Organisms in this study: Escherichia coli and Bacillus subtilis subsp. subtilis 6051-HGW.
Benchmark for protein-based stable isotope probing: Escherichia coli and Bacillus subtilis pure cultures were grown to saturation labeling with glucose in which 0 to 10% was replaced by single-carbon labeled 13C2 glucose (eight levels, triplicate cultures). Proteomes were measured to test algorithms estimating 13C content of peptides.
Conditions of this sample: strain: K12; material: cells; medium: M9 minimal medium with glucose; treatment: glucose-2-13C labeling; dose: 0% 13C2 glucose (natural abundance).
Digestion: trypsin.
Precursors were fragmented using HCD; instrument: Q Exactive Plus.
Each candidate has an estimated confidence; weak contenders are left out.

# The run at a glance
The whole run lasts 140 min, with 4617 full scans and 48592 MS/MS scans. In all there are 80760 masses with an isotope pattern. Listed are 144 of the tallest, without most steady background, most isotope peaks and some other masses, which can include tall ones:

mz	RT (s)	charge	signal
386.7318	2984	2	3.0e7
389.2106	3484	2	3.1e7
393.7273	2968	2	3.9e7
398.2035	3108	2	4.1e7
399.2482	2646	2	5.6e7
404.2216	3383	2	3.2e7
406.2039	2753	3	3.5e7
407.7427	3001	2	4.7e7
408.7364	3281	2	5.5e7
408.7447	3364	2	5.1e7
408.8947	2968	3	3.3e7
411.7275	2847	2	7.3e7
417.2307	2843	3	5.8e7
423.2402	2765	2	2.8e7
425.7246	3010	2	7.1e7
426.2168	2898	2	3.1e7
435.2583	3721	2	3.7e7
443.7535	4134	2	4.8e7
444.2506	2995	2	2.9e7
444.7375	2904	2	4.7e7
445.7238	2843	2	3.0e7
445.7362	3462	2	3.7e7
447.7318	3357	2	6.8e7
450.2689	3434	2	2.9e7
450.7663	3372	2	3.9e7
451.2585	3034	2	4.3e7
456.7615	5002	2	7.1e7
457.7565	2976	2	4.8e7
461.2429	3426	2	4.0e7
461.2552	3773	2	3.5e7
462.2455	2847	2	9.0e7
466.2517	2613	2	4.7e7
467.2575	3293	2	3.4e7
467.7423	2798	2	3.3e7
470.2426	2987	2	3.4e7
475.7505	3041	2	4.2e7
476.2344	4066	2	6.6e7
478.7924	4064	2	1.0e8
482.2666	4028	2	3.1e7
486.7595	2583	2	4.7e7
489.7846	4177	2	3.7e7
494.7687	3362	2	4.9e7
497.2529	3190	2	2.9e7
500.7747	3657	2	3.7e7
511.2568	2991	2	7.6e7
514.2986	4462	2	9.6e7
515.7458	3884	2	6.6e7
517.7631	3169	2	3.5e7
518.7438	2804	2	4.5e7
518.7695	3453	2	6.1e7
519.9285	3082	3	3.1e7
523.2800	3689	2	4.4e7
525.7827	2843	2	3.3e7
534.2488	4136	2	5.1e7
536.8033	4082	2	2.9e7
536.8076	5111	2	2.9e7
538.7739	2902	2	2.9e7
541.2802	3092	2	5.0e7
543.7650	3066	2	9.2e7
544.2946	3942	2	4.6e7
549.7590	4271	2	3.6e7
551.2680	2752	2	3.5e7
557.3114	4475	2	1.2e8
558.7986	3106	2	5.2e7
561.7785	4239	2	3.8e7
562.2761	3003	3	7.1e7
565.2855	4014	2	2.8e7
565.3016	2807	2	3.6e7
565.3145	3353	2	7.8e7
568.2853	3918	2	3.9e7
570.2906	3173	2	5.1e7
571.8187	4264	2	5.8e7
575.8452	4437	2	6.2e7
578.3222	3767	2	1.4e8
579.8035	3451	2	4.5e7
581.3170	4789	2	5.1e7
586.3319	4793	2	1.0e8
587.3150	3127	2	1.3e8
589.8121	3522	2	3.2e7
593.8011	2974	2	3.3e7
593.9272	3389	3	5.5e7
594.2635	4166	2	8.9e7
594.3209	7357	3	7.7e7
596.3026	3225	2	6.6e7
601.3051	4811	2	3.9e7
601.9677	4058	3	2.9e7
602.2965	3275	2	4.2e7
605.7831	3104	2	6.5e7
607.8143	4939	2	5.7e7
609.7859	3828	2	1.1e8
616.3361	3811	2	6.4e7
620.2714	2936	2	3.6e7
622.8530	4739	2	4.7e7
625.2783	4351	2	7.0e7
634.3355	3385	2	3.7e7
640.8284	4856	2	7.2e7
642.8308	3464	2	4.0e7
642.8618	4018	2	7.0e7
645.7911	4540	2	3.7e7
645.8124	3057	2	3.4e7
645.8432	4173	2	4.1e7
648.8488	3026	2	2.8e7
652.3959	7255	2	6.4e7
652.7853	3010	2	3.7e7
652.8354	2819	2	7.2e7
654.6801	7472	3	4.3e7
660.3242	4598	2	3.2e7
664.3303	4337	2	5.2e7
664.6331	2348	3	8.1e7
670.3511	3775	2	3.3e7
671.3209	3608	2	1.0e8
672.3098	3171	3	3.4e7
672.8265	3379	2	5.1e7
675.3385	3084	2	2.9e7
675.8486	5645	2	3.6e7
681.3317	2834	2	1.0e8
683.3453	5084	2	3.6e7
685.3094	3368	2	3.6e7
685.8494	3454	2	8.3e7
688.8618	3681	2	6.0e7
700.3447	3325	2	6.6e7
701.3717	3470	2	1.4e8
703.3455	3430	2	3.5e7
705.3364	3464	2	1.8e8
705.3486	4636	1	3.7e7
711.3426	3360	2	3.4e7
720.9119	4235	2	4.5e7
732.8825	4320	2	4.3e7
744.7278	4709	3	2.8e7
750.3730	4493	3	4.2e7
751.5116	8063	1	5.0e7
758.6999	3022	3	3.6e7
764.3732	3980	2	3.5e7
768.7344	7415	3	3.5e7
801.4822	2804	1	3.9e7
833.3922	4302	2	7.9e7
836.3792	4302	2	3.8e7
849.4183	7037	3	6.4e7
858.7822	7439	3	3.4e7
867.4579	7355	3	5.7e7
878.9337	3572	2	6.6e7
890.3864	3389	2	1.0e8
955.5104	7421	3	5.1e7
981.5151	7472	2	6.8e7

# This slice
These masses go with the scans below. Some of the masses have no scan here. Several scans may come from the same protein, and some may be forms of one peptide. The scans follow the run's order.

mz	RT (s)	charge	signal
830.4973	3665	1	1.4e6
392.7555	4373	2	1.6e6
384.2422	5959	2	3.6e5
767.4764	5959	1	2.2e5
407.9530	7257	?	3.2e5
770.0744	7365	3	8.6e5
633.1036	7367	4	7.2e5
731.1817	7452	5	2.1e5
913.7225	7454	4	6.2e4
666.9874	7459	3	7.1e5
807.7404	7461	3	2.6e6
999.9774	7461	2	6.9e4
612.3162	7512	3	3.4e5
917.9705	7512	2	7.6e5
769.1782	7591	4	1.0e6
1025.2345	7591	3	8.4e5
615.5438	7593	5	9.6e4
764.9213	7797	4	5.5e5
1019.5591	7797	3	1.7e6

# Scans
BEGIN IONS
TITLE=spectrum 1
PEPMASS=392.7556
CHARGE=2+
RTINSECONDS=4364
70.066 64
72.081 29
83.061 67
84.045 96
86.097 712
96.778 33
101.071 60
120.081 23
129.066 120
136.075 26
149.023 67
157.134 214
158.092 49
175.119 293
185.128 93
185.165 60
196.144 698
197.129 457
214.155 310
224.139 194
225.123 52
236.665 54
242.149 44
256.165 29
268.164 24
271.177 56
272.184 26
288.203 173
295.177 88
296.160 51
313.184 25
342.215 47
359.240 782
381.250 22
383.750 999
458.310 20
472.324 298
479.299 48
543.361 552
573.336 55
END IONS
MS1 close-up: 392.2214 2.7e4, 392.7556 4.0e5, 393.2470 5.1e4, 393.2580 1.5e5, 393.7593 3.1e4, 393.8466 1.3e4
Call: QIALALR
Estimated probability: 99%
Protein: 5-methyltetrahydropteroyltriglutamate--homocysteine methyltransferase (metE, P25665) (or a close relative)
Fragment assignments:
  84.045 immonium Q-NH3
  86.097 immonium L/I
  101.071 a1+
  157.134 int IA-CO
  158.092 y1-NH3+
  175.119 y1+
  185.128 int IA
  214.155 a2+
  224.139 b2-H2O+
  225.123 b2-NH3+
  236.665 y4++
  242.149 b2+
  256.165 int ALA
  271.177 y2-NH3+
  272.184 y5++
  288.203 y2+
  295.177 b3-H2O+
  296.160 b3-NH3+
  313.184 b3+
  342.215 y3-NH3+
  359.240 y3+
  383.750 parent-H2O++
  472.324 y4+
  479.299 b5-H2O+
  543.361 y5+

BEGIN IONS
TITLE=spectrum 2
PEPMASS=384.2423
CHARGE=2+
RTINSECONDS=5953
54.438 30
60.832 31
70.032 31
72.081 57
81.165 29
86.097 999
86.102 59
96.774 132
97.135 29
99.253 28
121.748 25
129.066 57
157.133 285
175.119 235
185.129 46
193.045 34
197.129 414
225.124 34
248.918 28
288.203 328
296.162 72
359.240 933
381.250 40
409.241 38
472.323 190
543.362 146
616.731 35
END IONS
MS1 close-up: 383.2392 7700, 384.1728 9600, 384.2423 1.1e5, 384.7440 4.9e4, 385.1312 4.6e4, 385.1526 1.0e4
Compared with scan 1, this peptide measures about 17.03 Da lighter. Shared peaks include scan 1's y1+, y2+, y3+, y4+ and y5+. Shifted by that mass: that scan's b2+ to 225.124, b3+ to 296.162.
Call: (-17.03)-QIALALR
Estimated probability: 99%
Protein: 5-methyltetrahydropteroyltriglutamate--homocysteine methyltransferase (metE, P25665) (or a close relative)
Fragment assignments:
  86.097 immonium L/I
  157.133 int IA-CO
  175.119 y1+
  185.129 int IA
  197.129 a2+
  225.124 b2+
  288.203 y2+
  296.162 b3+
  359.240 y3+
  381.250 a4+
  409.241 b4+
  472.323 y4+
  543.362 y5+

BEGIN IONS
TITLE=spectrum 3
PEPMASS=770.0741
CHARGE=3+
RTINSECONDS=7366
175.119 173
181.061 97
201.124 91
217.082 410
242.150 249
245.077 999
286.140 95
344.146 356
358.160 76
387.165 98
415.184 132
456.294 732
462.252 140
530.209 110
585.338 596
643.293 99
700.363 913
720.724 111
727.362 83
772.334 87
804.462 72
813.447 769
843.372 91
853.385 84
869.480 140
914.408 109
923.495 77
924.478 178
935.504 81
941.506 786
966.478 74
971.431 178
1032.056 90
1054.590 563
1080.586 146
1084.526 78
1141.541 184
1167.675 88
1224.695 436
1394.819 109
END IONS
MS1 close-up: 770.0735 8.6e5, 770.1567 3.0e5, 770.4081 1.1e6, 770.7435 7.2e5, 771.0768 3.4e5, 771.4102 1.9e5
Call: DEVADLEAAGIGIIQIDEPALR
Estimated probability: 99%
Protein: 5-methyltetrahydropteroyltriglutamate--homocysteine methyltransferase (metE, P25665)
Fragment assignments:
  175.119 y1+
  217.082 a2+
  242.150 int IQ
  245.077 b2+
  286.140 int VAD
  344.146 b3+
  358.160 int DLE
  415.184 b4+
  456.294 y4+
  462.252 y8-H2O++
  530.209 b5+
  585.338 y5+
  643.293 b6+
  700.363 y6+
  772.334 b7+
  813.447 y7+
  843.372 b8+
  914.408 b9+
  923.495 y8-H2O+
  924.478 y8-NH3+
  941.506 y8+
  971.431 b10+
  1054.590 y9+
  1084.526 b11+
  1141.541 b12+
  1167.675 y10+
  1224.695 y11+

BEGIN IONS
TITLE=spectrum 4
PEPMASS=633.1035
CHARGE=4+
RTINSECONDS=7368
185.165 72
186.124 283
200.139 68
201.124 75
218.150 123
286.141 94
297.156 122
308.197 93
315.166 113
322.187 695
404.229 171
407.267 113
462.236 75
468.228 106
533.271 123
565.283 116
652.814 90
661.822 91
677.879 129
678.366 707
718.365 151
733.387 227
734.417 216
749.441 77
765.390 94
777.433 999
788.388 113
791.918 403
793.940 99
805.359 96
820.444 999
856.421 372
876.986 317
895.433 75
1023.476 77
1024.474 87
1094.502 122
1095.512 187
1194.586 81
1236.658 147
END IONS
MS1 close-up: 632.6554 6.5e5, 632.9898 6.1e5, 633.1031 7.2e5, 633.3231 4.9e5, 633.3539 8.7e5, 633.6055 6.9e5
Call: C(+39.99)VKPPIVIGDISRPAPITVEWAK
Estimated probability: 70%
Runners-up: none of these, probability 30%
Protein: 5-methyltetrahydropteroyltriglutamate--homocysteine methyltransferase (metE, P25665), if the peptide is right
Fragment assignments:
  200.139 y2-H2O+
  201.124 y2-NH3+
  218.150 y2+
  286.141 int IGD
  308.197 int PPI
  404.229 y3+
  407.267 int PPIV
  468.228 b4+
  533.271 y4+
  565.283 b5+
  677.879 y12++
  678.366 b6+
  733.387 y6+
  734.417 y13++
  749.441 a7+
  777.433 b7+
  793.940 b15++
  820.444 y15++
  876.986 y16++

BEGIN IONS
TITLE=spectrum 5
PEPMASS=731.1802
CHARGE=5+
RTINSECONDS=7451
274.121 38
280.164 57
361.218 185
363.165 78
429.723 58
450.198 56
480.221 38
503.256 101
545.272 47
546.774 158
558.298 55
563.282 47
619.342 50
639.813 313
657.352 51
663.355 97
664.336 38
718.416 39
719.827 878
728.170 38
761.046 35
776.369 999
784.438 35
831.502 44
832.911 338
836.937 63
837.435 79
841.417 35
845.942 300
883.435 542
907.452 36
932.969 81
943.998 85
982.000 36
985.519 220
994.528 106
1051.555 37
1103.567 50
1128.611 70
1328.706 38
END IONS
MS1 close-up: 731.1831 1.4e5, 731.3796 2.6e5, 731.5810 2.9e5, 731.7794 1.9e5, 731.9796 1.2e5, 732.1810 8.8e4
Call: YAQSLTDKPVKGMLTGPVTILC(+57.02)WSFPREDVSR
Estimated probability: 99%
Protein: 5-methyltetrahydropteroyltriglutamate--homocysteine methyltransferase (metE, P25665)
Fragment assignments:
  274.121 int LC(+57.02)
  361.218 y3+
  363.165 b3+
  429.723 y7++
  450.198 b4+
  480.221 y11+++
  503.256 y8++
  545.272 b5-H2O+
  546.774 y9++
  563.282 b5+
  639.813 y10++
  663.355 b19+++
  719.827 y11++
  776.369 y12++
  832.911 y13++
  836.937 b16-H2O++
  837.435 b16-NH3++
  841.417 y7-NH3+
  845.942 b16++
  883.435 y14++
  907.452 b8+
  932.969 y15++
  943.998 b18++
  985.519 b19-H2O++
  994.528 b19++
  1103.567 b10+

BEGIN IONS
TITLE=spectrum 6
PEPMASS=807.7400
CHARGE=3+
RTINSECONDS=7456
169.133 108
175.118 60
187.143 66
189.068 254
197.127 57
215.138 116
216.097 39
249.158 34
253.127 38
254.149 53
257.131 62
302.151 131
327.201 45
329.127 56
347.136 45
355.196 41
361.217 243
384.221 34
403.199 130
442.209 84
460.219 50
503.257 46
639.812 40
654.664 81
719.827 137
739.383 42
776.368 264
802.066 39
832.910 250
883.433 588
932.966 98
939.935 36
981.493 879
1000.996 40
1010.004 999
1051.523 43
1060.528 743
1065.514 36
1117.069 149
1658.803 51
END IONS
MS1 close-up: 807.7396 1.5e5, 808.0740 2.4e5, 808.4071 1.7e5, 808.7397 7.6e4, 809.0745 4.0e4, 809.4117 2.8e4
Relative to scan 5, this peptide measures about 1230.67 Da lighter. Recurring here: that scan's y3+, y8++, y10++, y11++, y12++, y13++, y14++ and y15++.
Call: GMLTGPVTILC(+57.02)WSFPREDVSR
Estimated probability: 99%
Protein: 5-methyltetrahydropteroyltriglutamate--homocysteine methyltransferase (metE, P25665)
Fragment assignments:
  169.133 int PV-CO
  175.118 y1+
  187.143 int LT-CO
  189.068 b2+
  197.127 int PV
  215.138 int LT
  254.149 int GPV
  302.151 b3+
  355.196 int TGPV
  361.217 y3+
  403.199 b4+
  442.209 b5-H2O+
  460.219 b5+
  503.257 y8++
  639.812 y10++
  719.827 y11++
  739.383 b8-H2O+
  776.368 y12++
  802.066 parent-NH3+++
  832.910 y13++
  883.433 y14++
  932.966 y15++
  981.493 y16++
  1000.996 y17-H2O++
  1010.004 y17++
  1051.523 y18-H2O++
  1060.528 y18++
  1117.069 y19++

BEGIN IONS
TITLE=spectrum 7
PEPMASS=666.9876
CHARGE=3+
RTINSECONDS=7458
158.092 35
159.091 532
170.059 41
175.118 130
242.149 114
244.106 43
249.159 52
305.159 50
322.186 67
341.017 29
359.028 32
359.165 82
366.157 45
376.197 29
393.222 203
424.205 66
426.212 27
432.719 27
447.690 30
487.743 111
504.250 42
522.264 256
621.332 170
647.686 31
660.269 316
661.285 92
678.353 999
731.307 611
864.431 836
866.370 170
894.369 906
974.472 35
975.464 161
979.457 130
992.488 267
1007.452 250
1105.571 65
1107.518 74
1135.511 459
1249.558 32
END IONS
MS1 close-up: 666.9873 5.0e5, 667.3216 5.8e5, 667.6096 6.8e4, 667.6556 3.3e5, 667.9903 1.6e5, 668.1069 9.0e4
Call: RSDWDAYLQWGVEAFR
Estimated probability: 99%
Protein: 5-methyltetrahydropteroyltriglutamate--homocysteine methyltransferase (metE, P25665)
Fragment assignments:
  158.092 y1-NH3+
  159.091 immonium W
  175.118 y1+
  242.149 int LQ
  244.106 int WG
  305.159 y2-NH3+
  322.186 y2+
  359.165 b3+
  366.157 b6++
  376.197 y3-NH3+
  393.222 y3+
  424.205 y7-NH3++
  432.719 y7++
  447.690 b7++
  487.743 y8-H2O++
  504.250 y4-H2O+
  522.264 y4+
  621.332 y5+
  660.269 b5+
  678.353 y6+
  731.307 b6+
  864.431 y7+
  866.370 a7+
  894.369 b7+
  974.472 y8-H2O+
  975.464 y8-NH3+
  979.457 a8+
  992.488 y8+
  1007.452 b8+
  1105.571 y9+
  1107.518 a9+
  1135.511 b9+

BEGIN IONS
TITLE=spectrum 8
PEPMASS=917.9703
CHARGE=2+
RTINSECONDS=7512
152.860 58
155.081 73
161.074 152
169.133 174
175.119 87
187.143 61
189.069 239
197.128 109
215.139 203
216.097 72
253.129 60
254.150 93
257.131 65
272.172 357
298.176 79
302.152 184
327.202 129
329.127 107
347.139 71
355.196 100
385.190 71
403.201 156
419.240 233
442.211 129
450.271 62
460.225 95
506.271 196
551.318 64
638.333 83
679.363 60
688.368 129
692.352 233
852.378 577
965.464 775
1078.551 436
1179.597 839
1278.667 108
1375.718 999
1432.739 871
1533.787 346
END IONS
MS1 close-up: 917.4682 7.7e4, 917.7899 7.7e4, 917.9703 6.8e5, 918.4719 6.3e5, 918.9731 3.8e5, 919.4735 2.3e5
Against scan 6, this peptide measures about 586.27 Da lighter. The peaks in common include scan 6's b2+, b3+, b4+, b5+ and y1+. Moved by the same mass, divided by the ion's charge: that scan's y16++ to 688.368 (y11++ here).
Call: GMLTGPVTILC(+57.02)WSFPR
Estimated probability: 99%
Protein: 5-methyltetrahydropteroyltriglutamate--homocysteine methyltransferase (metE, P25665)
Fragment assignments:
  155.081 int GP
  161.074 a2+
  169.133 int PV-CO
  175.119 y1+
  187.143 int LT-CO
  189.069 b2+
  197.128 int PV
  215.139 int LT
  254.150 int GPV
  272.172 y2+
  298.176 int PVT
  302.152 b3+
  355.196 int TGPV
  385.190 b4-H2O+
  403.201 b4+
  419.240 y3+
  442.211 b5-H2O+
  460.225 b5+
  506.271 y4+
  638.333 b7-H2O+
  679.363 y11-H2O++
  688.368 y11++
  692.352 y5+
  852.378 y6+
  965.464 y7+
  1078.551 y8+
  1179.597 y9+
  1278.667 y10+
  1375.718 y11+
  1432.739 y12+
  1533.787 y13+

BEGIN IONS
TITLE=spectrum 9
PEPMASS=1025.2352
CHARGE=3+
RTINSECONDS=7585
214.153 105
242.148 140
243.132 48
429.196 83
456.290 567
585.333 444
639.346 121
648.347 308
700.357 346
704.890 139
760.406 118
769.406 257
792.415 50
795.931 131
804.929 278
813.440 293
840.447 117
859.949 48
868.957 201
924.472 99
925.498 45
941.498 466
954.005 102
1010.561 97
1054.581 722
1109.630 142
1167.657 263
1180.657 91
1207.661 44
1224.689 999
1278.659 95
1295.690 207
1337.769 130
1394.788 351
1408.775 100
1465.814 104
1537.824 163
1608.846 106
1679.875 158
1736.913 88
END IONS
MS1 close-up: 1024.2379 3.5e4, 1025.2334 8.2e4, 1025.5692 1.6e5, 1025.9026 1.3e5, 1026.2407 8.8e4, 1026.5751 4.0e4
Against scan 3, the neutral mass is about 765.48 Da heavier. The peaks in common include scan 3's y4+, y5+, y6+, y7+, y8+, y9+, y10+ and y11+. Moved by the same mass: scan 3's b2+ to 1010.561 (b9+ here), b3+ to 1109.630 (b10+ here), b4+ to 1180.657 (b11+ here), b5+ to 1295.690 (b12+ here), b6+ to 1408.775 (b13+ here).
Call: QIALALRDEVADLEAAGIGIIQIDEPALR
Estimated probability: 98%
Protein: 5-methyltetrahydropteroyltriglutamate--homocysteine methyltransferase (metE, P25665)
Fragment assignments:
  214.153 a2+
  242.148 b2+
  243.132 int LE
  429.196 int ADLE
  456.290 y4+
  585.333 y5+
  639.346 b12-H2O++
  648.347 b12++
  700.357 y6+
  704.890 b13++
  760.406 b14-H2O++
  769.406 b14++
  795.931 b15-H2O++
  804.929 b15++
  813.440 y7+
  840.447 b16++
  859.949 b17-H2O++
  868.957 b17++
  924.472 y8-NH3+
  925.498 b18++
  941.498 y8+
  954.005 b19++
  1010.561 b9+
  1054.581 y9+
  1109.630 b10+
  1167.657 y10+
  1180.657 b11+
  1207.661 y11-NH3+
  1224.689 y11+
  1278.659 b12-NH3+
  1295.690 b12+
  1337.769 y12+
  1394.788 y13+
  1408.775 b13+
  1465.814 y14+
  1537.824 b14+
  1608.846 b15+
  1679.875 b16+
  1736.913 b17+

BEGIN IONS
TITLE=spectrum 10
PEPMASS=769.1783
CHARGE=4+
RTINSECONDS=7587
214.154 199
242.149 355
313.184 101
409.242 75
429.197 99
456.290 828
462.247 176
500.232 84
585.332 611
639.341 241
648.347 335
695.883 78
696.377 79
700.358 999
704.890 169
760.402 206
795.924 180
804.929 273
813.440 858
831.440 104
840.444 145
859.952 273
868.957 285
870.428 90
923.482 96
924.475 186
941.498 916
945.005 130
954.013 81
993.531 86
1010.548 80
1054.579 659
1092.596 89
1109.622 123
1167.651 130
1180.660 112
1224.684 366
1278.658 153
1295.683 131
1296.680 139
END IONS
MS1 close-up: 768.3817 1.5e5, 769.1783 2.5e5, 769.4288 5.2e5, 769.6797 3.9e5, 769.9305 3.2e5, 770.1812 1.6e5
The same neutral mass as scan 9, in a different charge state and at about the same time. Recurring here: that scan's b19++, y4+, y5+, y6+, y7+, y8+, y9+ and y11+.
Call: QIALALRDEVADLEAAGIGIIQIDEPALR
Estimated probability: 99%
Protein: 5-methyltetrahydropteroyltriglutamate--homocysteine methyltransferase (metE, P25665)
Fragment assignments:
  214.154 a2+
  242.149 b2+
  313.184 b3+
  409.242 b4-NH3+
  429.197 int ADLE
  456.290 y4+
  462.247 y8-H2O++
  585.332 y5+
  639.341 b12-H2O++
  648.347 b12++
  695.883 b13-H2O++
  696.377 b13-NH3++
  700.358 y6+
  704.890 b13++
  760.402 b14-H2O++
  795.924 b15-H2O++
  804.929 b15++
  813.440 y7+
  831.440 b16-H2O++
  840.444 b16++
  859.952 b17-H2O++
  868.957 b17++
  923.482 y8-H2O+
  924.475 y8-NH3+
  941.498 y8+
  945.005 b19-H2O++
  954.013 b19++
  993.531 b9-NH3+
  1010.548 b9+
  1054.579 y9+
  1092.596 b10-NH3+
  1109.622 b10+
  1180.660 b11+
  1224.684 y11+
  1278.658 b12-NH3+
  1295.683 b12+
  1296.680 b12+ isotope

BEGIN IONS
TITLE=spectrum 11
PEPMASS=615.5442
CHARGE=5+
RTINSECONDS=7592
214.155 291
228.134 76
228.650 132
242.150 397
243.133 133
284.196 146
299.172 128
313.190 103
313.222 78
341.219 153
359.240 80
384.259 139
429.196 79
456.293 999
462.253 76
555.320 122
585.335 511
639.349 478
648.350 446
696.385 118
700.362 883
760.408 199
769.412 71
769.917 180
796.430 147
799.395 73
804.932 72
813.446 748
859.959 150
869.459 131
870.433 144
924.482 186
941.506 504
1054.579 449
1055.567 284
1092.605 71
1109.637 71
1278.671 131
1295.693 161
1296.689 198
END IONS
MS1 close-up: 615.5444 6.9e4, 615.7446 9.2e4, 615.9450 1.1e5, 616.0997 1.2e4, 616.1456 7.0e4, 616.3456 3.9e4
Same neutral mass as scan 10, at another charge and at about the same time. Recurring here: that scan's b12++, b15++, y4+, y5+, y6+, y7+, y8+ and y9+.
Call: QIALALRDEVADLEAAGIGIIQIDEPALR
Estimated probability: 90%
Protein: 5-methyltetrahydropteroyltriglutamate--homocysteine methyltransferase (metE, P25665)
Fragment assignments:
  214.155 a2+
  228.134 int GIG
  228.650 y4++
  242.150 b2+
  243.133 int LE
  284.196 int IGI
  299.172 int AGIG
  313.190 b3+
  341.219 int GIGI
  359.240 y3+
  429.196 int ADLE
  456.293 y4+
  462.253 y8-H2O++
  555.320 b10++
  585.335 y5+
  639.349 b12-H2O++
  648.350 b12++
  696.385 b13-NH3++
  700.362 y6+
  760.408 b14-H2O++
  769.412 b14++
  804.932 b15++
  813.446 y7+
  859.959 b17-H2O++
  924.482 y8-NH3+
  941.506 y8+
  1054.579 y9+
  1092.605 b10-NH3+
  1109.637 b10+
  1278.671 b12-NH3+
  1295.693 b12+
  1296.689 b12+ isotope

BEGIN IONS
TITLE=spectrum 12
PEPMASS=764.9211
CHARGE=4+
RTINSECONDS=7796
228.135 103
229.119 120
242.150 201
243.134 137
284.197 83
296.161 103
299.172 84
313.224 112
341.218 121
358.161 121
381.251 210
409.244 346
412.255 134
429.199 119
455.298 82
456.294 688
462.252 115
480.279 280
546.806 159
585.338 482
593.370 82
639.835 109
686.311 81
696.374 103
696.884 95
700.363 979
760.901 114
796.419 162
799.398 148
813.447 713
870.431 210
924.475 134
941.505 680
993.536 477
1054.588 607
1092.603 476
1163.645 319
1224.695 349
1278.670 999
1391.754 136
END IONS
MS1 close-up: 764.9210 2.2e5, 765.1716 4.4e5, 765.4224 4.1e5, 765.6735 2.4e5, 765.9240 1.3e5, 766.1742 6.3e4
Relative to scan 9, this peptide measures about 17.03 Da lighter. Shared peaks include that scan's y4+, y5+, y6+, y7+, y8+, y9+ and y11+. Shifted by that mass, divided by the ion's charge: scan 9's b9+ to 993.536, b10+ to 1092.603, b11+ to 1163.645, b12+ to 1278.670, b12++ to 639.835.
Call: (-17.03)-QIALALRDEVADLEAAGIGIIQIDEPALR
Estimated probability: 99%
Protein: 5-methyltetrahydropteroyltriglutamate--homocysteine methyltransferase (metE, P25665)
Fragment assignments:
  228.135 int GIG
  229.119 int EV
  242.150 int IQ
  243.134 int LE
  284.197 int IGI
  296.161 b3+
  299.172 int AGIG
  341.218 int GIGI
  358.161 int DLE
  381.251 a4+
  409.244 b4+
  412.255 int GIIQ
  429.199 int ADLE
  456.294 y4+
  462.252 y8-H2O++
  480.279 b5+
  546.806 b10++
  585.338 y5+
  593.370 b6+
  639.835 b12++
  696.374 b13++
  700.363 y6+
  760.901 b14++
  796.419 b15++
  813.447 y7+
  924.475 y8-NH3+
  941.505 y8+
  993.536 b9+
  1054.588 y9+
  1092.603 b10+
  1163.645 b11+
  1224.695 y11+
  1278.670 b12+
  1391.754 b13+

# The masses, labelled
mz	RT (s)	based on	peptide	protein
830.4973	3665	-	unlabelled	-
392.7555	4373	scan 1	QIALALR	metE (or a close relative)
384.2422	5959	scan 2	(-17.03)-QIALALR	metE (or a close relative)
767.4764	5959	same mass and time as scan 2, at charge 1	(-17.03)-QIALALR	metE (or a close relative)
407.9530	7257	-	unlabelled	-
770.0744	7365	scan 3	DEVADLEAAGIGIIQIDEPALR	metE
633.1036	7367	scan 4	C(+39.99)VKPPIVIGDISRPAPITVEWAK (uncertain)	metE, if the peptide is right
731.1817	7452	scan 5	YAQSLTDKPVKGMLTGPVTILC(+57.02)WSFPREDVSR	metE
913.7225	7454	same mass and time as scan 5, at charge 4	YAQSLTDKPVKGMLTGPVTILC(+57.02)WSFPREDVSR	metE
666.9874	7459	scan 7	RSDWDAYLQWGVEAFR	metE
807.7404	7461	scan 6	GMLTGPVTILC(+57.02)WSFPREDVSR	metE
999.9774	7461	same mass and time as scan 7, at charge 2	RSDWDAYLQWGVEAFR	metE
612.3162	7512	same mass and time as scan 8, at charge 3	GMLTGPVTILC(+57.02)WSFPR	metE
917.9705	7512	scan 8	GMLTGPVTILC(+57.02)WSFPR	metE
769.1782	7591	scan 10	QIALALRDEVADLEAAGIGIIQIDEPALR	metE
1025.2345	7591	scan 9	QIALALRDEVADLEAAGIGIIQIDEPALR	metE
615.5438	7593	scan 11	QIALALRDEVADLEAAGIGIIQIDEPALR	metE
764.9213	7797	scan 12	(-17.03)-QIALALRDEVADLEAAGIGIIQIDEPALR	metE
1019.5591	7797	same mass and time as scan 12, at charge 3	(-17.03)-QIALALRDEVADLEAAGIGIIQIDEPALR	metE

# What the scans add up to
- Scans 1, 2, 3, 5, 6, 7, 8, 9, 10, 11 and 12: 7 peptides of 5-methyltetrahydropteroyltriglutamate--homocysteine methyltransferase (metE, P25665). These scans cover residues 539-570, 576-604 and 611-626 of its 753 residues. 1 of the peptides could also come from a close relative. Scan 4 may belong here too.